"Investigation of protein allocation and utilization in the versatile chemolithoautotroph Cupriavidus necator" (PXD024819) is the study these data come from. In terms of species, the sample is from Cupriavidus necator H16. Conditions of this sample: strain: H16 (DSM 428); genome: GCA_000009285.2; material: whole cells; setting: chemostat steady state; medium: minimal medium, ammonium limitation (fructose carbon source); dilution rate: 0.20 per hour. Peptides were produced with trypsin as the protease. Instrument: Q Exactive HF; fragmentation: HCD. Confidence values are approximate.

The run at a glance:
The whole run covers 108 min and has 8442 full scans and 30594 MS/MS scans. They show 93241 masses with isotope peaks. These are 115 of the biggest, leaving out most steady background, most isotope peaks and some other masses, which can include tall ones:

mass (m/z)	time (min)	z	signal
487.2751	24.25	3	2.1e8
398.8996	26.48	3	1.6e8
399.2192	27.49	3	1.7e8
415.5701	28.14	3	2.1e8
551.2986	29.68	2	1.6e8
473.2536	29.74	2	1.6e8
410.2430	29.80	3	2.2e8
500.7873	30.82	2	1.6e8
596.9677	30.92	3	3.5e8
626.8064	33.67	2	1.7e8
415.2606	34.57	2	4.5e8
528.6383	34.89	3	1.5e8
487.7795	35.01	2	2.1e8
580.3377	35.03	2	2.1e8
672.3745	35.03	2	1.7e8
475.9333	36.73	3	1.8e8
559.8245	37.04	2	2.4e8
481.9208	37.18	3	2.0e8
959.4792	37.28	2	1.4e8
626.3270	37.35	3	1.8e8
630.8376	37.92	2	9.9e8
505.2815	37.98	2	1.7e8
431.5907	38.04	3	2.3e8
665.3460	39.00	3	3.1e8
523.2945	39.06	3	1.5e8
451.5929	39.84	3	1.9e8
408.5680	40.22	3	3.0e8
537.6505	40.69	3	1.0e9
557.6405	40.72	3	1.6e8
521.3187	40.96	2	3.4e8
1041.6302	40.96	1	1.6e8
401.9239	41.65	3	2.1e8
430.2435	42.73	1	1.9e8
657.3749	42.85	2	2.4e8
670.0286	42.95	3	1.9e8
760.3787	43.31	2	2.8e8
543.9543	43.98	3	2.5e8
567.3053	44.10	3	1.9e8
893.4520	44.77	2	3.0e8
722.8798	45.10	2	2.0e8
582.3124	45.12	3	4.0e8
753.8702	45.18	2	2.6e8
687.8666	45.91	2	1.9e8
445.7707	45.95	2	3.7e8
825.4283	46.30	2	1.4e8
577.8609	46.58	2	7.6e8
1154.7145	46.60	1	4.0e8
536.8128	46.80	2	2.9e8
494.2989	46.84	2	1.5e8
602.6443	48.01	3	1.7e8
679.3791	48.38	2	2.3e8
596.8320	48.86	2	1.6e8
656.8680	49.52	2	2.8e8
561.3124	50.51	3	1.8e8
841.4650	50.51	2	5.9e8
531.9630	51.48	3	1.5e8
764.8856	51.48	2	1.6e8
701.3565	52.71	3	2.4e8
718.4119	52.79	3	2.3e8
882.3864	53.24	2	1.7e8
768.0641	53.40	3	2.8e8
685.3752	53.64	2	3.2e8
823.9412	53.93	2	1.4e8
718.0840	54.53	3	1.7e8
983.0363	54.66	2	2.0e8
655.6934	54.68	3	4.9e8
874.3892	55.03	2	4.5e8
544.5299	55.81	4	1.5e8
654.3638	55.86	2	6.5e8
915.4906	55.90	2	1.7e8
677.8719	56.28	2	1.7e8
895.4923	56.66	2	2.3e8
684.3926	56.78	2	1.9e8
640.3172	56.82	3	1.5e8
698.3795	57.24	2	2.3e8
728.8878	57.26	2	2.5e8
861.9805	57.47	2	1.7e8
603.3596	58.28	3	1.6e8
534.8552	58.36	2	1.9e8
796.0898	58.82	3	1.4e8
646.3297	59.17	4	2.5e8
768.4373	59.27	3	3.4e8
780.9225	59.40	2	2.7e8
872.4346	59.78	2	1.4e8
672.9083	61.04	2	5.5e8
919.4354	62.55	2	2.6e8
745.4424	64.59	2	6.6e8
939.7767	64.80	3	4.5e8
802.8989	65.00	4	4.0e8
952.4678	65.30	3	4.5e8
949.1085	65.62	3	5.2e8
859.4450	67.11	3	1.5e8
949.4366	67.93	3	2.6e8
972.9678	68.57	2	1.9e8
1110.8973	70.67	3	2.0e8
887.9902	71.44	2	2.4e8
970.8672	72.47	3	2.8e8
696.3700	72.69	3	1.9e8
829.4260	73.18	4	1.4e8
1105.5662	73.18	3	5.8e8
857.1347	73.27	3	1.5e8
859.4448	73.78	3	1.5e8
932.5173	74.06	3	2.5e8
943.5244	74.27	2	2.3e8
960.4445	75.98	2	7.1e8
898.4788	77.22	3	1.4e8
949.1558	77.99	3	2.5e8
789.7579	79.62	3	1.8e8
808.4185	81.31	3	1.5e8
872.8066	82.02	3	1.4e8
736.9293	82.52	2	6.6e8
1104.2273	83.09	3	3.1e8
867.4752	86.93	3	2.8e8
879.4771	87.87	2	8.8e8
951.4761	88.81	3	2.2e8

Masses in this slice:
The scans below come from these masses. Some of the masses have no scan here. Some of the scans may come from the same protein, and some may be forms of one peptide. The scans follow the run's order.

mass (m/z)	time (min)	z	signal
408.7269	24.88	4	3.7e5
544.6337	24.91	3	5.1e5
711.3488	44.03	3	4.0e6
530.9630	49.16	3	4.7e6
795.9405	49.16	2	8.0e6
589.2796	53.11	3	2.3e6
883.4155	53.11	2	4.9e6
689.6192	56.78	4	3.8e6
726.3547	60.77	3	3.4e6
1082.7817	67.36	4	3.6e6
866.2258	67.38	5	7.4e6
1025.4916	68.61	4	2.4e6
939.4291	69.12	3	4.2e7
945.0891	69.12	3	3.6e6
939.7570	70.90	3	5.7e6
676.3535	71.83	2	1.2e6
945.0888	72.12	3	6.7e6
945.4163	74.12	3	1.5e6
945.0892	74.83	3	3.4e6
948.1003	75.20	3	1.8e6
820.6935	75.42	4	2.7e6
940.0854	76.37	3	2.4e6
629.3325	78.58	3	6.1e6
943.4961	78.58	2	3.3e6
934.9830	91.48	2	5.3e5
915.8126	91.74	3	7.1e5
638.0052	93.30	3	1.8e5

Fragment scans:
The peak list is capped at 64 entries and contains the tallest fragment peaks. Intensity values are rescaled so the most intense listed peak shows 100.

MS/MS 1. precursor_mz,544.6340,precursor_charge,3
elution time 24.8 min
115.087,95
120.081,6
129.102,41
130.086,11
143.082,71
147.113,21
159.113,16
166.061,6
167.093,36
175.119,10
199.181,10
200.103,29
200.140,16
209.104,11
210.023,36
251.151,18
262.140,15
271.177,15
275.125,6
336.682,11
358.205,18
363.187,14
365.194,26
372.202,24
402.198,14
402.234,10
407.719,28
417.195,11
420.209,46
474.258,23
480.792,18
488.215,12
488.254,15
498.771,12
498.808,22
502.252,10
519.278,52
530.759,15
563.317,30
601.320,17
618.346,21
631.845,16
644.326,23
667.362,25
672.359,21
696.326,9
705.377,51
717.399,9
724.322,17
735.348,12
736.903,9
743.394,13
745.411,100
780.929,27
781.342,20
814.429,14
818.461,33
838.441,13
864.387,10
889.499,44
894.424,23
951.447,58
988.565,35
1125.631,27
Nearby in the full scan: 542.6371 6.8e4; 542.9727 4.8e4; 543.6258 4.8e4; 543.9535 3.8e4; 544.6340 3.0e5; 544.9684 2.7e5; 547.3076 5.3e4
Peak identities: 147.113 y1; 262.140 y2; 363.187 y3; 420.209 y4; 519.278 y5; 618.346 y6; 705.377 y7; 818.461 y8; 889.499 y9; 988.565 y10; 1125.631 y11; 563.317 y11(2+); 631.845 y12(2+); 667.362 y13(2+); 745.411 y15(2+); 780.929 y16(2+); 143.082 b2; 200.103 b3; 644.326 b7; 743.394 b8; 372.202 b8(2+); 814.429 b9; 407.719 b9(2+); 129.102 y1-18; 130.086 y1-17; 402.198 y4-18; 502.252 y5-17; 601.320 y6-17; 736.903 y15-17(2+); 498.771 b11-18(2+); 115.087 a2; 209.104 internal-AH; 275.125 internal-HH; 365.194 internal-GVAH
Likeliest peptide: AAGVAHHVALSVVGTDK (0.99)

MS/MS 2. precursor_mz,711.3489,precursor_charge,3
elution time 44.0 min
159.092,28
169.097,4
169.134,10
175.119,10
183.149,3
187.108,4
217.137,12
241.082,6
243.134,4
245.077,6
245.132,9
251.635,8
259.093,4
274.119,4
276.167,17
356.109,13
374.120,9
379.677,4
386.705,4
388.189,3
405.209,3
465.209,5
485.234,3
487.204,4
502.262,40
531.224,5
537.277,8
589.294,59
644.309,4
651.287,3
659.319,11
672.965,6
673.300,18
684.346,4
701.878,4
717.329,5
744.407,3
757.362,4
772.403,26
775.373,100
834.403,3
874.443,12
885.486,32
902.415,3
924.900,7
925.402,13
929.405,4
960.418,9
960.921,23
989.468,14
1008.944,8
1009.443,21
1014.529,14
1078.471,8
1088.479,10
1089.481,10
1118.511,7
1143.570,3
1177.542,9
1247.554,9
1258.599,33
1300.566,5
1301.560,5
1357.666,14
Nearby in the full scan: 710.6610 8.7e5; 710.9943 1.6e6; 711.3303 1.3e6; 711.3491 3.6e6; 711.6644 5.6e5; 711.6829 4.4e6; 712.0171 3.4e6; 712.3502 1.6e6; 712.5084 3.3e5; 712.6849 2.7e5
Peak identities: 175.119 y1; 276.167 y2; 405.209 y3; 502.262 y4; 251.635 y4(2+); 589.294 y5; 775.373 y6; 388.189 y6(2+); 874.443 y7; 989.468 y8; 1118.511 y9; 1247.554 y10; 659.319 b5; 772.403 b6; 386.705 b6(2+); 885.486 b7; 1014.529 b8; 1143.570 b9; 1258.599 b10; 1357.666 b11; 485.234 y4-17; 757.362 y6-18; 379.677 y6-17(2+); 744.407 a6; 241.082 internal-EE-18; 243.134 internal-IE; 245.077 internal-ED; 259.093 internal-EE; 274.119 internal-WS; 356.109 internal-EED-18; 374.120 internal-EED; 487.204 internal-IEED; 531.224 internal-IEC(cam)Q; 159.092 imm. W
Likeliest peptide: KIEC(cam)QLIEEDVWSPETR (0.99)

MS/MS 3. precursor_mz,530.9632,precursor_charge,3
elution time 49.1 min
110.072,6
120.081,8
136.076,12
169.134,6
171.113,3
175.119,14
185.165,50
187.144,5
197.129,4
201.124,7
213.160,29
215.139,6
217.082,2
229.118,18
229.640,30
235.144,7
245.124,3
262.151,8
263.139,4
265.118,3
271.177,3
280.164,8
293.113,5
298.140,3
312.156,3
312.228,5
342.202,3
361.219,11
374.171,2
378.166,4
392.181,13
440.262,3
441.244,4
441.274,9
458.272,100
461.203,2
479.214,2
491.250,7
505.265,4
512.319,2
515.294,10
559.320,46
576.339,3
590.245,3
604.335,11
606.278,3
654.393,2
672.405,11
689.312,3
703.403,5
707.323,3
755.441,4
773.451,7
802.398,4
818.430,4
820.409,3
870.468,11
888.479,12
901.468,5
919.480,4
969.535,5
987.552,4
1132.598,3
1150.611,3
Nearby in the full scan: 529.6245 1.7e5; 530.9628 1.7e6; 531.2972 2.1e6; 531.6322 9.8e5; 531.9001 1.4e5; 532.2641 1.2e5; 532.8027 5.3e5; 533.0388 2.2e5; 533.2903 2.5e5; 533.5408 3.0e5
Peak identities: 175.119 y1; 262.151 y2; 361.219 y3; 458.272 y4; 229.640 y4(2+); 559.320 y5; 280.164 y5(2+); 672.405 y6; 773.451 y7; 888.479 y8; 987.552 y9; 1150.611 y10; 213.160 b2; 312.228 b3; 441.274 b4; 604.335 b5; 703.403 b6; 818.430 b7; 919.480 b8; 245.124 y2-17; 440.262 y4-18; 441.244 y4-17; 654.393 y6-18; 755.441 y7-18; 870.468 y8-18; 969.535 y9-18; 1132.598 y10-18; 901.468 b8-18; 185.165 a2; 576.339 a5; 169.134 internal-PV-28; 187.144 internal-TL-28; 197.129 internal-PV; 201.124 internal-VE-28; 215.139 internal-TL; 217.082 internal-DT; 229.118 internal-VE; 235.144 internal-YV-28; 263.139 internal-YV; 265.118 internal-EY-28; 293.113 internal-EY; 342.202 internal-IVE; 374.171 internal-VEY-18; 378.166 internal-YVD; 392.181 internal-VEY; 479.214 internal-YVDT; 491.250 internal-VEYV; 505.265 internal-IVEY; 136.076 imm. Y
Likeliest peptide: VIVEYVDTLTPVSR (0.99)

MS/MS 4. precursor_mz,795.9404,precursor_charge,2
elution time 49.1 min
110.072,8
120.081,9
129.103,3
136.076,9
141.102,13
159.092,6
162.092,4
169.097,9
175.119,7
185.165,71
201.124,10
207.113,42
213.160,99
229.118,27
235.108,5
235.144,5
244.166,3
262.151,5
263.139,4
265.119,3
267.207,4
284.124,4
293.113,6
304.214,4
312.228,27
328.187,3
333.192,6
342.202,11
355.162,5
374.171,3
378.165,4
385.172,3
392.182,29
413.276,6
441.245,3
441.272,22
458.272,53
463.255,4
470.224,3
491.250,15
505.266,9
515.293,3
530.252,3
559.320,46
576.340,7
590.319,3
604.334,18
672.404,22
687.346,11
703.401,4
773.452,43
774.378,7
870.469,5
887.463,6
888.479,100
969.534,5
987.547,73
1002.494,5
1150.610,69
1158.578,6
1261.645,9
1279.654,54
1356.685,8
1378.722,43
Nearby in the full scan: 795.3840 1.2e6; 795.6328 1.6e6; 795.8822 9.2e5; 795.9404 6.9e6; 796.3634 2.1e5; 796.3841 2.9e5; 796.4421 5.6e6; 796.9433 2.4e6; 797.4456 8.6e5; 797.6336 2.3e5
The same neutral mass as scan 3, at another charge and at about the same time. The peaks in common include that scan's y2, y4, y5, y6, y7, y8, y9 and y10.
Peak identities: 175.119 y1; 262.151 y2; 458.272 y4; 559.320 y5; 672.404 y6; 773.452 y7; 888.479 y8; 987.547 y9; 1150.610 y10; 1279.654 y11; 1378.722 y12; 213.160 b2; 312.228 b3; 441.272 b4; 604.334 b5; 703.401 b6; 441.245 y4-17; 870.469 y8-18; 969.534 y9-18; 1261.645 y11-18; 185.165 a2; 413.276 a4; 576.340 a5; 201.124 internal-VE-28; 229.118 internal-VE; 235.144 internal-YV-28; 263.139 internal-YV; 265.119 internal-EY-28; 293.113 internal-EY; 342.202 internal-IVE; 374.171 internal-VEY-18; 378.165 internal-YVD; 392.182 internal-VEY; 491.250 internal-VEYV; 505.266 internal-IVEY; 136.076 imm. Y
Likeliest peptide: VIVEYVDTLTPVSR (0.99)

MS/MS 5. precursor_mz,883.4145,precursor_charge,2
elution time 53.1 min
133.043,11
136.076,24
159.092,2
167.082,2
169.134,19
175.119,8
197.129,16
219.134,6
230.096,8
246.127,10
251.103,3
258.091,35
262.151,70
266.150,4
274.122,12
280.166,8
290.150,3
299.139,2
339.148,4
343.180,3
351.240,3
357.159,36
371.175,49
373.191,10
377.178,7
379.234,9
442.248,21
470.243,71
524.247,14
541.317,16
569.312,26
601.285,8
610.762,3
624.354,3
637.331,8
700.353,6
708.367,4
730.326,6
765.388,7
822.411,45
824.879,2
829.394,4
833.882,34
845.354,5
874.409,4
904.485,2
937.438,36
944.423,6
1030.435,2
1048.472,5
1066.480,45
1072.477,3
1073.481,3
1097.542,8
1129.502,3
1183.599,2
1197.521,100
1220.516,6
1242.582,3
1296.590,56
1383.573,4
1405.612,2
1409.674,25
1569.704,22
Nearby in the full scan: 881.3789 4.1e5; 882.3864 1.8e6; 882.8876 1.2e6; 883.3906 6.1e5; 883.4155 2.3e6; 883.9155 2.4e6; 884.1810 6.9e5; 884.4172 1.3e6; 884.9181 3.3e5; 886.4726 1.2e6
Peak identities: 175.119 y1; 262.151 y2; 377.178 y3; 524.247 y4; 637.331 y5; 708.367 y6; 765.388 y7; 822.411 y8; 937.438 y9; 1066.480 y10; 1197.521 y11; 1296.590 y12; 1409.674 y13; 1569.704 y14; 833.882 y15(2+); 197.129 b2; 357.159 b3; 470.243 b4; 569.312 b5; 700.353 b6; 829.394 b7; 944.423 b8; 1129.502 b11; 1242.582 b12; 1048.472 y10-18; 824.879 y15-18(2+); 339.148 b3-18; 169.134 a2; 442.248 a4; 541.317 a5; 874.409 precursor-18(2+); 230.096 internal-PC(cam)-28; 246.127 internal-C(cam)L-28; 258.091 internal-PC(cam); 274.122 internal-C(cam)L; 371.175 internal-PC(cam)L; 373.191 internal-C(cam)LV; 601.285 internal-PC(cam)LVM; 730.326 internal-PC(cam)LVME; 133.043 imm. C(cam)
Likeliest peptide: VPC(cam)LVMEDGGAIFDSR (0.99)

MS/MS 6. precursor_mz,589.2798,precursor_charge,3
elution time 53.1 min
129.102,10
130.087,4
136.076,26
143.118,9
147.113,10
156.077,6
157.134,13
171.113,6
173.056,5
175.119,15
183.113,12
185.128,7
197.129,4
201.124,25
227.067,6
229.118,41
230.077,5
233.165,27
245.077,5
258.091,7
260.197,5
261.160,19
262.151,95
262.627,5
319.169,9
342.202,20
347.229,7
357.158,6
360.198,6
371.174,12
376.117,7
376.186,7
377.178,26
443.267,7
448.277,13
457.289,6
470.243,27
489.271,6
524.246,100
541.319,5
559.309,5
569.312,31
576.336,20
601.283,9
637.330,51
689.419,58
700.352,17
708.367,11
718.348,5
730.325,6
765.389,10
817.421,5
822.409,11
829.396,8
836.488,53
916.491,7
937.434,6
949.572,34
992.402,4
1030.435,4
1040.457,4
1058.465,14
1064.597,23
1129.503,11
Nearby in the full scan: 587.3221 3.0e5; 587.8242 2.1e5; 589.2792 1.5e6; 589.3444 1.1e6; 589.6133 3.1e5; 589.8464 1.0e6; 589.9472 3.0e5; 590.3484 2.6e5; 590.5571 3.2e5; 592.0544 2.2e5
Same neutral mass as scan 5, in a different charge state and at about the same time. The peaks in common include scan 5's y2, y3, y4, y5, y6, y7, y8 and y9.
Peak identities: 175.119 y1; 262.151 y2; 377.178 y3; 524.246 y4; 262.627 y4(2+); 637.330 y5; 319.169 y5(2+); 708.367 y6; 765.389 y7; 822.409 y8; 937.434 y9; 197.129 b2; 357.158 b3; 470.243 b4; 569.312 b5; 700.352 b6; 829.396 b7; 1058.465 b10; 1129.503 b11; 1040.457 b10-18; 541.319 a5; 157.134 internal-AI-28; 173.056 internal-DG; 185.128 internal-AI; 227.067 internal-ED-18; 230.077 internal-DGG; 233.165 internal-IF-28; 245.077 internal-ED; 258.091 internal-PC(cam); 261.160 internal-IF; 371.174 internal-PC(cam)L; 376.117 internal-MED; 376.186 internal-IFD; 601.283 internal-PC(cam)LVM; 730.325 internal-PC(cam)LVME
Likeliest peptide: VPC(cam)LVMEDGGAIFDSR (0.99)

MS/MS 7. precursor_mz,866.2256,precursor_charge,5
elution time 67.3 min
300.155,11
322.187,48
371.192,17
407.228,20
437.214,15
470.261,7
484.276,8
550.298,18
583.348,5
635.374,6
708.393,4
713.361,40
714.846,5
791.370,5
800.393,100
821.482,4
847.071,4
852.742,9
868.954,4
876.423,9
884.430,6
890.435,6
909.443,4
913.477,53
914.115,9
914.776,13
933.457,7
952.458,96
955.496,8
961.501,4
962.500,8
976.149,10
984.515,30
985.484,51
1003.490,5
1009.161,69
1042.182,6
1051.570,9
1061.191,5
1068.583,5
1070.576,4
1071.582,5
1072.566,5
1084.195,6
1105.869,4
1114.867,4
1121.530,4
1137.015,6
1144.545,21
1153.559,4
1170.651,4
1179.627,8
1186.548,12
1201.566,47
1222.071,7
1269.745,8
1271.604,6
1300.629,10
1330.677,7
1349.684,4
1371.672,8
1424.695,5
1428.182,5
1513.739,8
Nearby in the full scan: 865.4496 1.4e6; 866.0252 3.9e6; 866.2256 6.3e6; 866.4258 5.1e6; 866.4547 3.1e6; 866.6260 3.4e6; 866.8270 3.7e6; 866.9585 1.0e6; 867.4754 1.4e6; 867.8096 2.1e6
Peak identities: 322.187 y2; 437.214 y3; 550.298 y4; 713.361 y5; 800.393 y6; 913.477 y7; 984.515 y8; 1144.545 y9; 1201.566 y10; 1300.629 y11; 1371.672 y12; 300.155 b3; 371.192 b4; 484.276 b5; 583.348 b6; 1349.684 b14; 1153.559 b22(2+); 852.742 b24(3+); 890.435 b25(3+); 914.115 b26(3+); 1428.182 b27(2+); 952.458 b27(3+); 985.484 b28(3+); 1009.161 b29(3+); 1042.182 b30(3+); 1061.191 b31(3+)
Likeliest peptide: IDAALVAMAHGLADRPFC(cam)TGTHYSLADVAVGC(cam)ALSYLDFR picked at isotope +2 (0.99)

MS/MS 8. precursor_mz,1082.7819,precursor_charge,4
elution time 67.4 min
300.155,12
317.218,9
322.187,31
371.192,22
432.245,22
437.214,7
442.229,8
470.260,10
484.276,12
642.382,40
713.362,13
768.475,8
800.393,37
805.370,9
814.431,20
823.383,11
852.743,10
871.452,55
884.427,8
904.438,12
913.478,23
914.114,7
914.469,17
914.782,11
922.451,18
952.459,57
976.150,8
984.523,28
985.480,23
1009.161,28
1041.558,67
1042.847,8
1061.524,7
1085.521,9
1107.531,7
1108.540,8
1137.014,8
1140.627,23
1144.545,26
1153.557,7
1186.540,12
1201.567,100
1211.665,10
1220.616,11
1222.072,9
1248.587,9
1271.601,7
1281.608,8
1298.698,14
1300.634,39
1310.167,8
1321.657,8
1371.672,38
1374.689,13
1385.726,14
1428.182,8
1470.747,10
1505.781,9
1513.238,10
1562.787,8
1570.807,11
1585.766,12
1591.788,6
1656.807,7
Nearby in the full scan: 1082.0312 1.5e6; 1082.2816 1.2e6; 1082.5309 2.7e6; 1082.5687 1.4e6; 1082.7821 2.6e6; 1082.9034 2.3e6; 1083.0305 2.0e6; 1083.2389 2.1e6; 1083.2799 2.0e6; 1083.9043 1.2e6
Peak identities: 322.187 y2; 437.214 y3; 713.362 y5; 800.393 y6; 913.478 y7; 984.523 y8; 1144.545 y9; 1201.567 y10; 1300.634 y11; 1371.672 y12; 1470.747 y13; 1585.766 y14; 1656.807 y15; 300.155 b3; 371.192 b4; 484.276 b5; 1505.781 b15; 1153.557 b22(2+); 852.743 b24(3+); 914.114 b26(3+); 1428.182 b27(2+); 952.459 b27(3+); 985.480 b28(3+); 1513.238 b29(2+); 1009.161 b29(3+)
Likeliest peptide: IDAALVAMAHGLADRPFC(cam)TGTHYSLADVAVGC(cam)ALSYLDFR picked at isotope +3 (0.90)

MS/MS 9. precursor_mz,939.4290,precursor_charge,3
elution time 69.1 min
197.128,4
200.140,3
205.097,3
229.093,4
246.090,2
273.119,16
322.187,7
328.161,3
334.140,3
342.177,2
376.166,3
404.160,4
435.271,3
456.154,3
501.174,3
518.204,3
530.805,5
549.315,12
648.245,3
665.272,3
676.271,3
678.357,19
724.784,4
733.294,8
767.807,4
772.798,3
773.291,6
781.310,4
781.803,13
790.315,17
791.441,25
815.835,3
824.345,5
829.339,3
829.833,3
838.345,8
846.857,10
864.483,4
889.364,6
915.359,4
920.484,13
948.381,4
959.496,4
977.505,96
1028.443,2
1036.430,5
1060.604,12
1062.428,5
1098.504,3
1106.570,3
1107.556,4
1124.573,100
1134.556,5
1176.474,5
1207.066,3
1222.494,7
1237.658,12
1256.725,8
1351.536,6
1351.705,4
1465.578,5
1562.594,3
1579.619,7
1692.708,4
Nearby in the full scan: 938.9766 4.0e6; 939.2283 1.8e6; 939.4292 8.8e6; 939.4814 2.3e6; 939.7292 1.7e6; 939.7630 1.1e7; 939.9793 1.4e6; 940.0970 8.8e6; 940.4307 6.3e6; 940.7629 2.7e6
Peak identities: 322.187 y2; 435.271 y3; 549.315 y4; 678.357 y5; 791.441 y6; 920.484 y7; 977.505 y8; 1124.573 y9; 1237.658 y10; 1351.705 y11; 1207.066 y20(2+); 273.119 b3; 404.160 b4; 518.204 b5; 665.272 b6; 889.364 b8; 1036.430 b9; 1222.494 b11; 1351.536 b12; 676.271 b12(2+); 1465.578 b13; 733.294 b13(2+); 1579.619 b14; 790.315 b14(2+); 1692.708 b15; 846.857 b15(2+); 959.496 y8-18; 1106.570 y9-18; 1107.556 y9-17; 501.174 b5-17; 648.245 b6-17; 724.784 b13-17(2+); 1562.594 b14-17; 781.310 b14-18(2+); 781.803 b14-17(2+); 838.345 b15-17(2+); 376.166 a4; 205.097 internal-FG; 229.093 internal-NN; 246.090 internal-NM; 334.140 internal-FGE; 342.177 internal-NNL
Likeliest peptide: TGNMNFSHFGEENNLFGELENLFR (0.99)

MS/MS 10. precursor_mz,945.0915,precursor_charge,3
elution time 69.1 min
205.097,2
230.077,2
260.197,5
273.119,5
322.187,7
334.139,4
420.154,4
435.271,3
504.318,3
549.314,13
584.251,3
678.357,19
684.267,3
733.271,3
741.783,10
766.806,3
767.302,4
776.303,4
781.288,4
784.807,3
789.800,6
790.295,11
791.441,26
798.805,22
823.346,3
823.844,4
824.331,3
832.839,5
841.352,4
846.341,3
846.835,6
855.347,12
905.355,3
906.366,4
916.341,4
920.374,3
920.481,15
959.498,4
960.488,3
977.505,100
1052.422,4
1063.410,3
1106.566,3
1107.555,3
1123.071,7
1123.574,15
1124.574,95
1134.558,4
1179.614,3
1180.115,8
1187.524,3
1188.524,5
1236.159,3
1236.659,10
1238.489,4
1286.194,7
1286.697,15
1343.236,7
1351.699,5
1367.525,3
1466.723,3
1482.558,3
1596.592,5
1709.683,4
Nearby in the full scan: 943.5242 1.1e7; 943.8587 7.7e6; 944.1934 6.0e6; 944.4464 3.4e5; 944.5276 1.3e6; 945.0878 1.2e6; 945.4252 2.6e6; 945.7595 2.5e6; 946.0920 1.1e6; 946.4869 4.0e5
Against scan 9, the neutral mass is about 16.99 Da heavier. Recurring here: that scan's y3, y4, y5, y6, y7, y8, y9 and y11. Shifted by that mass, divided by the ion's charge: that scan's b13 to 1482.558, b13(2+) to 741.783, b14 to 1596.592, b14(2+) to 798.805, b15 to 1709.683.
Peak identities: 322.187 y2; 435.271 y3; 549.314 y4; 678.357 y5; 791.441 y6; 920.481 y7; 977.505 y8; 1124.574 y9; 1351.699 y11; 1466.723 y12; 273.119 b3; 420.154 b4; 905.355 b8; 1052.422 b9; 1238.489 b11; 1367.525 b12; 684.267 b12(2+); 1482.558 b13; 741.783 b13(2+); 1596.592 b14; 798.805 b14(2+); 1709.683 b15; 855.347 b15(2+); 959.498 y8-18; 1106.566 y9-18; 1107.555 y9-17; 733.271 b13-17(2+); 789.800 b14-18(2+); 790.295 b14-17(2+); 846.341 b15-18(2+); 846.835 b15-17(2+); 920.374 b16-17(2+); 205.097 internal-FG; 230.077 internal-N(deam)N; 334.139 internal-FGE; 906.366 b8 iso1
Likeliest peptide: TGNM(ox)NFSHFGEEN(deam)NLFGELENLFR (0.99)

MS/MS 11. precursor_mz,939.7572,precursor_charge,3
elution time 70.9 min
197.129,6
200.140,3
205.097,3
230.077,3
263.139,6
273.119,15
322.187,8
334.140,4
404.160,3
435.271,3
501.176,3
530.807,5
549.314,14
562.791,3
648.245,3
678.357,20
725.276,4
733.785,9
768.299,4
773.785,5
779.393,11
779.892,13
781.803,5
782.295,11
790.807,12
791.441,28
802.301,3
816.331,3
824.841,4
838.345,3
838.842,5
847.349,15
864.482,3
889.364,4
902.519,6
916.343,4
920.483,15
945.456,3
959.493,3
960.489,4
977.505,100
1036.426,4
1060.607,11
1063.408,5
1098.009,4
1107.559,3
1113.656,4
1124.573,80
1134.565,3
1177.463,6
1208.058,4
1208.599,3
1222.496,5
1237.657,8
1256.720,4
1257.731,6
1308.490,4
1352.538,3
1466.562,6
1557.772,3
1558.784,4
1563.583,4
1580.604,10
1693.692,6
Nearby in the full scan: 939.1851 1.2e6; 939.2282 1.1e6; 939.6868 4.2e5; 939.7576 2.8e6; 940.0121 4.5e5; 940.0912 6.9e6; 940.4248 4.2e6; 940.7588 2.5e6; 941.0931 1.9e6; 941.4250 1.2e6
Relative to scan 9, the neutral mass is about 0.98 Da heavier. Shared peaks include scan 9's y3, y4, y5, y6, y7, y8, y9 and y10. Moved by the same mass, divided by the ion's charge: that scan's b13 to 1466.562, b13(2+) to 733.785, b14 to 1580.604, b14(2+) to 790.807, b15 to 1693.692.
Peak identities: 322.187 y2; 435.271 y3; 549.314 y4; 678.357 y5; 791.441 y6; 920.483 y7; 977.505 y8; 1124.573 y9; 562.791 y9(2+); 1237.657 y10; 273.119 b3; 404.160 b4; 889.364 b8; 1036.426 b9; 1222.496 b11; 1466.562 b13; 733.785 b13(2+); 1580.604 b14; 790.807 b14(2+); 1693.692 b15; 847.349 b15(2+); 959.493 y8-18; 501.176 b5-17; 648.245 b6-17; 725.276 b13-17(2+); 1563.583 b14-17; 781.803 b14-18(2+); 782.295 b14-17(2+); 838.345 b15-18(2+); 838.842 b15-17(2+); 205.097 internal-FG; 230.077 internal-N(deam)N; 334.140 internal-FGE
Likeliest peptide: TGNMNFSHFGEEN(deam)NLFGELENLFR (0.85)

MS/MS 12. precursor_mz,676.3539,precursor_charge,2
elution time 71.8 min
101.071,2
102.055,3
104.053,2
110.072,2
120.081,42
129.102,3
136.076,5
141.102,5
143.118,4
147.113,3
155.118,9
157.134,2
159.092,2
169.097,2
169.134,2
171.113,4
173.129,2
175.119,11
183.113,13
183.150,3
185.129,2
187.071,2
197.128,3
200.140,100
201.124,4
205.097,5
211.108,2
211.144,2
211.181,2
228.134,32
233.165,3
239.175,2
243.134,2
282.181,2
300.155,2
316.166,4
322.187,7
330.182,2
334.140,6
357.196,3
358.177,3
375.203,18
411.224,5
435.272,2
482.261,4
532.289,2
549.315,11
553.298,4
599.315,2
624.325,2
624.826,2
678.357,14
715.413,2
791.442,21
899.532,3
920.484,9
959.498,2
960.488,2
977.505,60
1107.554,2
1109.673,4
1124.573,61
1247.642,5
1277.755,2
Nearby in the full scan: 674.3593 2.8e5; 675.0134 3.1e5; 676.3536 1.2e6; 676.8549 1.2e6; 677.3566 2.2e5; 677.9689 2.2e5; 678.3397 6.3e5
Relative to scan 9, this peptide measures about 1464.57 Da lighter. The peaks in common include scan 9's y2, y3, y4, y5, y6, y7, y8 and y9. Shifted by that mass: that scan's b15 to 228.134 (b2 here).
Peak identities: 175.119 y1; 322.187 y2; 435.272 y3; 549.315 y4; 678.357 y5; 791.442 y6; 920.484 y7; 977.505 y8; 1124.573 y9; 228.134 b2; 375.203 b3; 532.289 y4-17; 959.498 y8-18; 960.488 y8-17; 1107.554 y9-17; 211.108 b2-17; 357.196 b3-18; 358.177 b3-17; 200.140 a2; 187.071 internal-GE; 205.097 internal-FG; 243.134 internal-EL; 300.155 internal-GEL; 334.140 internal-FGE; 102.055 imm. E; 120.081 imm. F
Likeliest peptide: NLFGELENLFR (0.99)

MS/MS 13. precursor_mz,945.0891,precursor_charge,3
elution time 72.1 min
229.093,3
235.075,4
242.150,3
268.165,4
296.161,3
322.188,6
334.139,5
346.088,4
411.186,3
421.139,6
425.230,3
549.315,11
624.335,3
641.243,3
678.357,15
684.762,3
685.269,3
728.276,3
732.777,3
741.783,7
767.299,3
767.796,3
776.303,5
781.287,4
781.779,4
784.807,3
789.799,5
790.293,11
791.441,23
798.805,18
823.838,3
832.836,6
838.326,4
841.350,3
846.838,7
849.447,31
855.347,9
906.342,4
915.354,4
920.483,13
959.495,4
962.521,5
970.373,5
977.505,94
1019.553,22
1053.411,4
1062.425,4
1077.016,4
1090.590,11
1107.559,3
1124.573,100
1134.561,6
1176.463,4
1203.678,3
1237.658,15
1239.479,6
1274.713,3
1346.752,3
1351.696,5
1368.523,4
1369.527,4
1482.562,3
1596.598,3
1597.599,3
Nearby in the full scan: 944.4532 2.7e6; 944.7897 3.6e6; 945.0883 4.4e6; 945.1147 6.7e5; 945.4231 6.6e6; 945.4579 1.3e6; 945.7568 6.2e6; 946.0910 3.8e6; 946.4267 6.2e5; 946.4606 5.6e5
The same precursor as scan 10, but 3 min later. A modification may sit on another residue here, which would move the fragments between the two sites. Recurring here: that scan's y2, y4, y5, y6, y7, y8, y9 and y11.
Peak identities: 322.188 y2; 549.315 y4; 678.357 y5; 791.441 y6; 920.483 y7; 977.505 y8; 1124.573 y9; 1237.658 y10; 1351.696 y11; 421.139 b4; 906.342 b8; 1053.411 b9; 1239.479 b11; 1368.523 b12; 684.762 b12(2+); 1482.562 b13; 741.783 b13(2+); 1596.598 b14; 798.805 b14(2+); 855.347 b15(2+); 959.495 y8-18; 732.777 b13-18(2+); 789.799 b14-18(2+); 790.293 b14-17(2+); 846.838 b15-17(2+); 229.093 internal-NN; 334.139 internal-FGE; 685.269 b12(2+) iso1; 1369.527 b12 iso1; 1597.599 b14 iso1
Likeliest peptide: TGN(deam)M(ox)NFSHFGEENNLFGELENLFR (0.90); TGNM(ox)N(deam)FSHFGEENNLFGELENLFR (0.05)
The fragments leave the site open.

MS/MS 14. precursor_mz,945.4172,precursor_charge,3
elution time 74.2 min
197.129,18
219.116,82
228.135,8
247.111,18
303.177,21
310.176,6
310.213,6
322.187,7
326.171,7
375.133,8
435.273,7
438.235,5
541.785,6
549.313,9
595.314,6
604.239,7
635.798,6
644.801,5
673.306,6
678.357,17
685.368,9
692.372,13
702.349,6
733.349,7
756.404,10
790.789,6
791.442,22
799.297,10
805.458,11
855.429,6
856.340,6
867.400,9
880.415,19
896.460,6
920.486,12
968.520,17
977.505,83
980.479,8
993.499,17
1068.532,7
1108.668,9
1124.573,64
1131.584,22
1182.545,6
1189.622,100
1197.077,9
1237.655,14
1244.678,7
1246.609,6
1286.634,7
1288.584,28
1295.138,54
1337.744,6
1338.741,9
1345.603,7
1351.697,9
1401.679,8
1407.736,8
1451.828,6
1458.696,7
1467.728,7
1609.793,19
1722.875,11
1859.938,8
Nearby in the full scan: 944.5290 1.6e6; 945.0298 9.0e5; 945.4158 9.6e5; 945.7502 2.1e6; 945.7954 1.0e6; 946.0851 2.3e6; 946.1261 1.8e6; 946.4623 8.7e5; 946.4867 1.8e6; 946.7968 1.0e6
Peak identities: 322.187 y2; 435.273 y3; 549.313 y4; 678.357 y5; 791.442 y6; 920.486 y7; 977.505 y8; 1124.573 y9; 1237.655 y10; 1351.697 y11; 799.297 b14(2+); 790.789 b14-17(2+)
Likeliest peptide: TGN(deam)M(ox)N(deam)FSHFGEENNLFGELENLFR (0.35); TGN(deam)M(ox)NFSHFGEEN(deam)NLFGELENLFR (0.20); TGNM(ox)N(deam)FSHFGEEN(deam)NLFGELENLFR (0.20); TGNM(ox)NFSHFGEEN(deam)N(deam)LFGELENLFR (0.05)
The fragments leave the site open.

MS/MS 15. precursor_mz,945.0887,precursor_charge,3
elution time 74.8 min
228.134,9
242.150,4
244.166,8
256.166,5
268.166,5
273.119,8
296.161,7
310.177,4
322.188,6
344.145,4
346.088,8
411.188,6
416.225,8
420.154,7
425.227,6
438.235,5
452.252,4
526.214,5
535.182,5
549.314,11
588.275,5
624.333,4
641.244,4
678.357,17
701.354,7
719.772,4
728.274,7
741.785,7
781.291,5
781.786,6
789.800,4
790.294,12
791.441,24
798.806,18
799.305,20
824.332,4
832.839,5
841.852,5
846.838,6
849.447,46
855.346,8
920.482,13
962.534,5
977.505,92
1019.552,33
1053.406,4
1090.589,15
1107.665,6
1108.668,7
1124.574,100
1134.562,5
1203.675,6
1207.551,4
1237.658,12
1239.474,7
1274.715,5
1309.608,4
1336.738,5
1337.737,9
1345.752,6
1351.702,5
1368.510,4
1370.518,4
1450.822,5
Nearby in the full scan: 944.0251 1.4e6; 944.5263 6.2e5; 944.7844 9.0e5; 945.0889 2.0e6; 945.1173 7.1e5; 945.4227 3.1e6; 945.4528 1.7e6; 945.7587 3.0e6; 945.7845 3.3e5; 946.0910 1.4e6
Same precursor as scan 13, but 3 min later. A modification may sit on another residue here, which would move the fragments between the two sites. Shared peaks include that scan's y4, y5, y6, y7, y8, y9, y10 and y11.
Peak identities: 322.188 y2; 549.314 y4; 678.357 y5; 791.441 y6; 920.482 y7; 977.505 y8; 1124.574 y9; 1237.658 y10; 1351.702 y11; 1207.551 y20(2+); 273.119 b3; 420.154 b4; 535.182 b5; 1053.406 b9; 1239.474 b11; 1368.510 b12; 741.785 b13(2+); 798.806 b14(2+); 855.346 b15(2+); 789.800 b14-18(2+); 790.294 b14-17(2+); 846.838 b15-17(2+); 228.134 internal-NL; 799.305 b14(2+) iso1
Likeliest peptide: TGNM(ox)N(deam)FSHFGEENNLFGELENLFR (0.98)

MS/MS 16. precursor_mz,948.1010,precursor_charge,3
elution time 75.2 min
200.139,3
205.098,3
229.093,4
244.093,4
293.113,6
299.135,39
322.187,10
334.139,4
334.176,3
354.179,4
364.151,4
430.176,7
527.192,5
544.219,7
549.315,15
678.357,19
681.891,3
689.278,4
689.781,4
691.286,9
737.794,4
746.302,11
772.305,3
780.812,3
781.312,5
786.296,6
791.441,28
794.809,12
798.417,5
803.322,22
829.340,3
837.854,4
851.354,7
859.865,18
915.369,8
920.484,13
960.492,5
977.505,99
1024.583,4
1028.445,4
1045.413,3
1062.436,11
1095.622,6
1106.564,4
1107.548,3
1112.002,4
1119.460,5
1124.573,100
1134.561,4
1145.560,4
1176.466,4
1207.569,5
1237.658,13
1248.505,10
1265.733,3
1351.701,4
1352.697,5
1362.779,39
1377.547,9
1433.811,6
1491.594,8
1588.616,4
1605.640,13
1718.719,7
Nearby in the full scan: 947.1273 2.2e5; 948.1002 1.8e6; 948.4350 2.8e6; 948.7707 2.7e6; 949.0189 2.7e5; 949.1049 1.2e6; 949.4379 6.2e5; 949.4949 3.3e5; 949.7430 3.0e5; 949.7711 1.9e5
Against scan 9, this peptide measures about 26.02 Da heavier. Recurring here: scan 9's y4, y5, y6, y7, y8, y9, y10 and y11. Shifted by that mass: scan 9's b3 to 299.135, b4 to 430.176, b5 to 544.219, b6 to 691.286, b11 to 1248.505.
Peak identities: 322.187 y2; 549.315 y4; 678.357 y5; 791.441 y6; 920.484 y7; 977.505 y8; 1124.573 y9; 1237.658 y10; 1351.701 y11; 299.135 b3; 430.176 b4; 544.219 b5; 691.286 b6; 1119.460 b10; 1248.505 b11; 1377.547 b12; 689.278 b12(2+); 1491.594 b13; 746.302 b13(2+); 1605.640 b14; 803.322 b14(2+); 1718.719 b15; 859.865 b15(2+); 1106.564 y9-18; 1107.548 y9-17; 527.192 b5-17; 1045.413 b9-17; 737.794 b13-17(2+); 1588.616 b14-17; 794.809 b14-17(2+); 851.354 b15-17(2+); 205.098 internal-FG; 229.093 internal-NN; 244.093 internal-EN; 334.139 internal-FGE; 689.781 b12(2+) iso1; 1352.697 y11 iso1
Likeliest peptide: (+26)-TGNMNFSHFGEENNLFGELENLFR (0.70)

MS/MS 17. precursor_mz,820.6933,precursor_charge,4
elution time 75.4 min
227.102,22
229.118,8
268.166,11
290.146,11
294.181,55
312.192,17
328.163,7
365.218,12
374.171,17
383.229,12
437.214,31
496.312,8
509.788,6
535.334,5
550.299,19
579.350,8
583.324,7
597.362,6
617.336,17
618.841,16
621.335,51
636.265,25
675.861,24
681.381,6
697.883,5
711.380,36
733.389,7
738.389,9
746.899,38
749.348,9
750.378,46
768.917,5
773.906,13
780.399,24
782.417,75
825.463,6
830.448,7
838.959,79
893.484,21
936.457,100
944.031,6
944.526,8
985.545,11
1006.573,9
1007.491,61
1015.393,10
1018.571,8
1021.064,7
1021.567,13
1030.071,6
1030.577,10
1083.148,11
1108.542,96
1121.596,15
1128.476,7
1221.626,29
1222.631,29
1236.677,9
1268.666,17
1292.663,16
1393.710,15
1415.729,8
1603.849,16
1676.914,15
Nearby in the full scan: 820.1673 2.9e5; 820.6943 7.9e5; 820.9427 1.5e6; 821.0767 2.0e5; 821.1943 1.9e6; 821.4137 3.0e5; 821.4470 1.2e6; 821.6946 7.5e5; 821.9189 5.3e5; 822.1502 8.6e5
Peak identities: 290.146 y2; 437.214 y3; 550.299 y4; 621.335 y5; 750.378 y6; 936.457 y7; 1007.491 y8; 1108.542 y9; 1221.626 y10; 1292.663 y11; 1393.710 y12; 1603.849 y14; 535.334 b5; 1018.571 b10; 509.788 b10(2+); 583.324 b11(2+); 1236.677 b12; 618.841 b12(2+); 675.861 b13(2+); 711.380 b14(2+); 746.899 b15(2+); 782.417 b16(2+); 1676.914 b17; 838.959 b17(2+); 944.031 b19(2+); 1030.071 b21(2+); 738.389 b15-17(2+); 773.906 b16-17(2+); 830.448 b17-17(2+); 985.545 b20-18(2+); 1021.064 b21-18(2+); 229.118 internal-LD; 294.181 internal-PLT-18; 312.192 internal-PLT; 328.163 internal-ANAA; 383.229 internal-PLTA; 496.312 internal-PLTAI; 597.362 internal-PLTAIT; 944.526 b19(2+) iso1; 1021.567 b21-18(2+) iso1; 1030.577 b21(2+) iso1; 1222.631 y10 iso1
Likeliest peptide: IVGHKPASLDFANAAALPLTAITAWEALFDR (0.99)

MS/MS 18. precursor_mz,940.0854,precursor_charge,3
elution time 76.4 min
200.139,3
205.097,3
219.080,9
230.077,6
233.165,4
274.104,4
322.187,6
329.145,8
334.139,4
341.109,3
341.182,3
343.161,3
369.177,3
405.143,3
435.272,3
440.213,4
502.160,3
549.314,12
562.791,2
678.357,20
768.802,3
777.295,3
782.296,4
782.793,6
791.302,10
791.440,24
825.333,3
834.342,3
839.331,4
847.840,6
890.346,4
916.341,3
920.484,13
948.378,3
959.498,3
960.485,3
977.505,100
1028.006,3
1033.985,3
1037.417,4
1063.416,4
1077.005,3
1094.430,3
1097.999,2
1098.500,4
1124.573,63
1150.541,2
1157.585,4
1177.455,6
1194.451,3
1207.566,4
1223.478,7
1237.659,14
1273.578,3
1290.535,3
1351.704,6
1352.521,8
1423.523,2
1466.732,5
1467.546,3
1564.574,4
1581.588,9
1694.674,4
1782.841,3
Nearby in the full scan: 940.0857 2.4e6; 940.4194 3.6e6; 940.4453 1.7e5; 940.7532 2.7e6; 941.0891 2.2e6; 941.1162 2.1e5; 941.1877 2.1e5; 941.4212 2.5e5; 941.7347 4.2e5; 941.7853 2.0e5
Relative to scan 11, this peptide measures about 0.98 Da heavier. The peaks in common include that scan's y4, y5, y6, y7, y8, y9, y9(2+) and y10. Moved by the same mass: that scan's b3 to 274.104, b4 to 405.143, b8 to 890.346, b9 to 1037.417, b11 to 1223.478.
Peak identities: 322.187 y2; 435.272 y3; 549.314 y4; 678.357 y5; 791.440 y6; 920.484 y7; 977.505 y8; 1124.573 y9; 562.791 y9(2+); 1237.659 y10; 1351.704 y11; 1466.732 y12; 1077.005 y18(2+); 1150.541 y19(2+); 1207.566 y20(2+); 274.104 b3; 405.143 b4; 890.346 b8; 1037.417 b9; 1094.430 b10; 1223.478 b11; 1352.521 b12; 1467.546 b13; 1581.588 b14; 791.302 b14(2+); 1694.674 b15; 847.840 b15(2+); 959.498 y8-18; 960.485 y8-17; 502.160 b5-17; 1564.574 b14-17; 782.296 b14-18(2+); 782.793 b14-17(2+); 839.331 b15-17(2+); 205.097 internal-FG; 230.077 internal-N(deam)N; 334.139 internal-FGE; 343.161 internal-N(deam)NL
Likeliest peptide: TGN(deam)MNFSHFGEEN(deam)NLFGELENLFR (0.95)

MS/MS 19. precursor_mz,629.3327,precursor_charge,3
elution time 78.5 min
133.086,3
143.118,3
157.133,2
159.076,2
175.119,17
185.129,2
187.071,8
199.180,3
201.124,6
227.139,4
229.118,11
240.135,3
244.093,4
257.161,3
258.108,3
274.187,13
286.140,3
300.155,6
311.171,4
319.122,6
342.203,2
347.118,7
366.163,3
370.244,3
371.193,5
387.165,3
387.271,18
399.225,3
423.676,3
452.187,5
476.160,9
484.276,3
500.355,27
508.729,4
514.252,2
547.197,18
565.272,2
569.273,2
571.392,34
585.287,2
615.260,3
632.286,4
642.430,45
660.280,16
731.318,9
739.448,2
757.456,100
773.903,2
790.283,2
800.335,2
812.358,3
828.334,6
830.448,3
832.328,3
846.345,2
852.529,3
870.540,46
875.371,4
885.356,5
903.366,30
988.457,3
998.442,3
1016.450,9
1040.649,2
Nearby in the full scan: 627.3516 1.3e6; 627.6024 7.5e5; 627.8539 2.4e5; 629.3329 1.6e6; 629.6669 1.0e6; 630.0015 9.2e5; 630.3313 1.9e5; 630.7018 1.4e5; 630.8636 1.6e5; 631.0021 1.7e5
Peak identities: 175.119 y1; 274.187 y2; 387.271 y3; 500.355 y4; 571.392 y5; 642.430 y6; 757.456 y7; 870.540 y8; 1040.649 y10; 347.118 b2; 476.160 b3; 547.197 b4; 660.280 b5; 731.318 b6; 846.345 b7; 903.366 b8; 1016.450 b9; 257.161 y2-17; 370.244 y3-17; 739.448 y7-18; 852.529 y8-18; 828.334 b7-18; 885.356 b8-18; 998.442 b9-18; 319.122 a2; 632.286 a5; 875.371 a8; 988.457 a9; 157.133 internal-AL-28; 159.076 internal-AD-28; 185.129 internal-AL; 187.071 internal-AD; 201.124 internal-LD-28; 229.118 internal-LD; 244.093 internal-ADG; 258.108 internal-DAA; 286.140 internal-DGL; 300.155 internal-LAD; 342.203 internal-LLD; 371.193 internal-ALAD; 387.165 internal-WEA; 399.225 internal-DGLL
Likeliest peptide: C(cam)WEALADGLLDAALLVR (0.99)

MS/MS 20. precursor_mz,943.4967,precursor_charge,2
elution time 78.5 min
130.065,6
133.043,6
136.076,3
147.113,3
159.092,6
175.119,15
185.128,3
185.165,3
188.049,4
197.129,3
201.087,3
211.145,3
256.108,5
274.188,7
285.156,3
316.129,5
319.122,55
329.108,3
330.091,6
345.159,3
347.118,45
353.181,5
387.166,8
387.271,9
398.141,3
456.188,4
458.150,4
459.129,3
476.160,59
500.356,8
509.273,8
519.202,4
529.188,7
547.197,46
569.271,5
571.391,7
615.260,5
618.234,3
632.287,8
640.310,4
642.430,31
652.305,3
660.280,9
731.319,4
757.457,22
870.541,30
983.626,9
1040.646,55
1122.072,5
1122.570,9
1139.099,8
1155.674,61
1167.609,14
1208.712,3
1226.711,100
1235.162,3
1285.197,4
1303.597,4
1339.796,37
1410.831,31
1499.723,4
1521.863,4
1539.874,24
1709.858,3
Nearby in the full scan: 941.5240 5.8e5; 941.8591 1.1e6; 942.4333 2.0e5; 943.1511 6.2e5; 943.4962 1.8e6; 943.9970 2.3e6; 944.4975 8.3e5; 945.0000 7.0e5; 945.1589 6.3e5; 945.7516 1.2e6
Same neutral mass as scan 19, in a different charge state and at about the same time. The peaks in common include that scan's y2, y3, y4, y5, y6, y7, y8 and y10.
Peak identities: 175.119 y1; 274.188 y2; 387.271 y3; 500.356 y4; 571.391 y5; 642.430 y6; 757.457 y7; 870.541 y8; 983.626 y9; 1040.646 y10; 1155.674 y11; 1226.711 y12; 1339.796 y13; 1410.831 y14; 1539.874 y15; 347.118 b2; 476.160 b3; 547.197 b4; 660.280 b5; 731.319 b6; 1499.723 b14; 1521.863 y15-18; 329.108 b2-18; 458.150 b3-18; 529.188 b4-18; 133.043 a1; 319.122 a2; 519.202 a4; 632.287 a5; 185.128 internal-AL; 201.087 internal-EA; 316.129 internal-WE; 387.166 internal-WEA; 159.092 imm. W
Likeliest peptide: C(cam)WEALADGLLDAALLVR (0.99)

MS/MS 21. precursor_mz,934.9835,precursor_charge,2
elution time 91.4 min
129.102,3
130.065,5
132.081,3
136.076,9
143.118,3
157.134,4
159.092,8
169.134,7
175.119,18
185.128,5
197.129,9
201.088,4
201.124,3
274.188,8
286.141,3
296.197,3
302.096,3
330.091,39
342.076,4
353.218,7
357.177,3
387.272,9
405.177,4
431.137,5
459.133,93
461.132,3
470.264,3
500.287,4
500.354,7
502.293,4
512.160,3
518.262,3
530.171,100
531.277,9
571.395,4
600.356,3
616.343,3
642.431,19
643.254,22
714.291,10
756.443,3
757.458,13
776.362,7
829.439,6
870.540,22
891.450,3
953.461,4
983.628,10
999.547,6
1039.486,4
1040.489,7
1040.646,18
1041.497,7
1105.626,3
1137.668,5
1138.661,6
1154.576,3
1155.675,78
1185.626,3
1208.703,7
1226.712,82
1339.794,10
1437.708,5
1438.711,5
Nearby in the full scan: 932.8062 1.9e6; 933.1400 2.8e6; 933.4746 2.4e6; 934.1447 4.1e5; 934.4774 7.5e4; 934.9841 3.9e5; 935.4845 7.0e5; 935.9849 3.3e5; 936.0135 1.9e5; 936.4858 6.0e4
Relative to scan 19, this peptide measures about 17.02 Da lighter. The peaks in common include that scan's y2, y3, y4, y5, y6, y7, y8 and y10. Shifted by that mass: that scan's b2 to 330.091, b3 to 459.133, b4 to 530.171, b5 to 643.254, b6 to 714.291.
Peak identities: 175.119 y1; 274.188 y2; 387.272 y3; 500.354 y4; 571.395 y5; 642.431 y6; 757.458 y7; 870.540 y8; 983.628 y9; 1040.646 y10; 1155.675 y11; 1226.712 y12; 1339.794 y13; 330.091 b2; 459.133 b3; 530.171 b4; 643.254 b5; 714.291 b6; 1137.668 y11-18; 1208.703 y12-18; 512.160 b4-18; 302.096 a2; 431.137 a3; 157.134 internal-AL-28; 185.128 internal-AL; 201.088 internal-EA; 286.141 internal-DGL; 357.177 internal-LADG; 159.092 imm. W
Likeliest peptide: C(pyrocam)WEALADGLLDAALLVR (0.75)

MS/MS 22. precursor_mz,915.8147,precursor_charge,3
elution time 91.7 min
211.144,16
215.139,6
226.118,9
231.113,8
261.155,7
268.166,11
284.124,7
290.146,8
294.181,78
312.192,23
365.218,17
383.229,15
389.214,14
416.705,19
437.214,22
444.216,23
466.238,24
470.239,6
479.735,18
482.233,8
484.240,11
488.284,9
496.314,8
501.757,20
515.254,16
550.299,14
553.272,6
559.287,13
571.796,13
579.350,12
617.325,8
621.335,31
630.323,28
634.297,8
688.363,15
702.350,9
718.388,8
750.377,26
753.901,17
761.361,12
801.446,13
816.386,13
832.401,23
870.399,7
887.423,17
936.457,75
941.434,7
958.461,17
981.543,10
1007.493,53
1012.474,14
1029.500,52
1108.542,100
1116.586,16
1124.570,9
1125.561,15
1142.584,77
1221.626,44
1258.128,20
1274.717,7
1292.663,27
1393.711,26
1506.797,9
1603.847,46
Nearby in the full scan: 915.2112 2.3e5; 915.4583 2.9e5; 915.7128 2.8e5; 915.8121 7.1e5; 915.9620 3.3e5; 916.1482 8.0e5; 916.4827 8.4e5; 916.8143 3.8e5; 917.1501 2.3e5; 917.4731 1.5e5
Relative to scan 17, this peptide measures about 534.32 Da lighter. Recurring here: scan 17's y6, y7, y8, y9, y10, y11, y12 and y14. Moved by the same mass: that scan's b10 to 484.240 (b5 here), b12 to 702.350 (b7 here), b17 to 1142.584 (b12 here).
Peak identities: 290.146 y2; 437.214 y3; 550.299 y4; 621.335 y5; 750.377 y6; 936.457 y7; 1007.493 y8; 1108.542 y9; 1221.626 y10; 1292.663 y11; 1393.711 y12; 1506.797 y13; 753.901 y13(2+); 1603.847 y14; 484.240 b5; 702.350 b7; 816.386 b8; 887.423 b9; 958.461 b10; 1029.500 b11; 1142.584 b12; 870.399 b9-17; 941.434 b10-17; 1012.474 b11-17; 1124.570 b12-18; 1125.561 b12-17; 211.144 internal-LP; 215.139 internal-LT; 294.181 internal-PLT-18; 312.192 internal-PLT; 383.229 internal-PLTA; 496.314 internal-PLTAI
Likeliest peptide: PASLDFANAAALPLTAITAWEALFDR (0.99)

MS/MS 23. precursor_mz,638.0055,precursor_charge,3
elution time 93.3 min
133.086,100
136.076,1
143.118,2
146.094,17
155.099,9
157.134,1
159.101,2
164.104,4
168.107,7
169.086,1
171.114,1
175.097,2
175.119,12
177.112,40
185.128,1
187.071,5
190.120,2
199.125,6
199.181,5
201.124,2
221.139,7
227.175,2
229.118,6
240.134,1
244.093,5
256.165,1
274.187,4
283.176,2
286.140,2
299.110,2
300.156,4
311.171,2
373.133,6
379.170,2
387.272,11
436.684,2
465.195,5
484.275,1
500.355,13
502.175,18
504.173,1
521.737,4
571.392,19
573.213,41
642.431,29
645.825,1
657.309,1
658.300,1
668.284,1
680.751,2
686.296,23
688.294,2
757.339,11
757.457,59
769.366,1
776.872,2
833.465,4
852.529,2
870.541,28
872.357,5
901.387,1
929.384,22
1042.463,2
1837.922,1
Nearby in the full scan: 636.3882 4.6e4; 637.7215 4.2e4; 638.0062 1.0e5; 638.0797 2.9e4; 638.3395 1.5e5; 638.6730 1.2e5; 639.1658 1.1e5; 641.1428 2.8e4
Compared with scan 20, the neutral mass is about 26.02 Da heavier. Recurring here: scan 20's y1, y2, y3, y4, y5, y6, y7 and y8. Shifted by that mass: scan 20's b2 to 373.133, b3 to 502.175, b4 to 573.213, b5 to 686.296, b6 to 757.339.
Peak identities: 175.119 y1; 274.187 y2; 387.272 y3; 500.355 y4; 571.392 y5; 642.431 y6; 757.457 y7; 870.541 y8; 373.133 b2; 502.175 b3; 573.213 b4; 686.296 b5; 757.339 b6; 872.357 b7; 929.384 b8; 1042.463 b9; 852.529 y8-18; 668.284 b5-18; 658.300 a5; 901.387 a8; 143.118 internal-GL-28; 157.134 internal-AL-28; 171.114 internal-GL; 185.128 internal-AL; 187.071 internal-AD; 199.181 internal-LL-28; 201.124 internal-LD-28; 227.175 internal-LL; 229.118 internal-LD; 244.093 internal-ADG; 256.165 internal-ALA; 286.140 internal-DGL; 300.156 internal-LAD
Likeliest peptide: (+26)-C(cam)WEALADGLLDAALLVR (0.90)

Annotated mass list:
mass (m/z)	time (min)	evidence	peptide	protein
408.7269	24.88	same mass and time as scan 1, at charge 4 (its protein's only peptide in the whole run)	AAGVAHHVALSVVGTDK	SDR family oxidoreductase (Q0JZQ8) (rests on one peptide)
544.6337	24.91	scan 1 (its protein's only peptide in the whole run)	AAGVAHHVALSVVGTDK	SDR family oxidoreductase (Q0JZQ8) (rests on one peptide)
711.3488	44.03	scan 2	KIEC(cam)QLIEEDVWSPETR	Glutathione S-transferase (Q0K721)
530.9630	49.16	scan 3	VIVEYVDTLTPVSR	Glutathione S-transferase (Q0K721)
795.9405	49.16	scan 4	VIVEYVDTLTPVSR	Glutathione S-transferase (Q0K721)
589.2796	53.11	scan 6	VPC(cam)LVMEDGGAIFDSR	Glutathione S-transferase (Q0K721)
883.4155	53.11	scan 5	VPC(cam)LVMEDGGAIFDSR	Glutathione S-transferase (Q0K721)
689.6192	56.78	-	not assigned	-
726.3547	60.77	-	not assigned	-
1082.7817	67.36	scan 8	IDAALVAMAHGLADRPFC(cam)TGTHYSLADVAVGC(cam)ALSYLDFR picked at isotope +3	Glutathione S-transferase (Q0K721)
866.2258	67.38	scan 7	IDAALVAMAHGLADRPFC(cam)TGTHYSLADVAVGC(cam)ALSYLDFR picked at isotope +2	Glutathione S-transferase (Q0K721)
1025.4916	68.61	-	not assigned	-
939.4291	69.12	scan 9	TGNMNFSHFGEENNLFGELENLFR	cfxP
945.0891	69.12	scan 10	TGNM(ox)NFSHFGEEN(deam)NLFGELENLFR	cfxP
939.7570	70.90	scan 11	TGNMNFSHFGEEN(deam)NLFGELENLFR	cfxP
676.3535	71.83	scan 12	NLFGELENLFR	cfxP
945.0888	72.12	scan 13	TGN(deam)M(ox)NFSHFGEENNLFGELENLFR (site uncertain)	cfxP
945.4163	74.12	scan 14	TGN(deam)M(ox)N(deam)FSHFGEENNLFGELENLFR (only a guess)	cfxP, if the peptide is right
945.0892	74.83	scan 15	TGNM(ox)N(deam)FSHFGEENNLFGELENLFR	cfxP
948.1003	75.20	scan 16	(+26)-TGNMNFSHFGEENNLFGELENLFR (uncertain)	cfxP, if the peptide is right
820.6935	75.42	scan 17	IVGHKPASLDFANAAALPLTAITAWEALFDR	Zinc-type alcohol dehydrogenase-like protein (Q0K0J0)
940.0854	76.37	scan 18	TGN(deam)MNFSHFGEEN(deam)NLFGELENLFR	cfxP
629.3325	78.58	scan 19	C(cam)WEALADGLLDAALLVR	Glutathione S-transferase (Q0K721)
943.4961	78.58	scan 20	C(cam)WEALADGLLDAALLVR	Glutathione S-transferase (Q0K721)
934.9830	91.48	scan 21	C(pyrocam)WEALADGLLDAALLVR (uncertain)	Glutathione S-transferase (Q0K721), if the peptide is right
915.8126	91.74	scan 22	PASLDFANAAALPLTAITAWEALFDR	Zinc-type alcohol dehydrogenase-like protein (Q0K0J0)
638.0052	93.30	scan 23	(+26)-C(cam)WEALADGLLDAALLVR	Glutathione S-transferase (Q0K721)

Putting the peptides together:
- Scans 2, 3, 4, 5, 6, 7, 8, 19, 20 and 23: 5 peptides of Glutathione S-transferase (H16_A3125, Q0K721). These scans cover residues 23-39, 49-78, 92-108 and 131-170 of its 204 residues. Scan 21 may belong here too.
- Scans 9, 10, 11, 12, 13, 15 and 18: 2 peptides of Phosphoribulokinase, chromosomal (cfxP, P19923). These scans cover residues 62-85 of its 292 residues. Scans 14 and 16 may belong here too.
- Scans 17 and 22: 2 peptides of Zinc-type alcohol dehydrogenase-like protein (H16_B1699, Q0K0J0). These scans cover residues 109-139 of its 338 residues.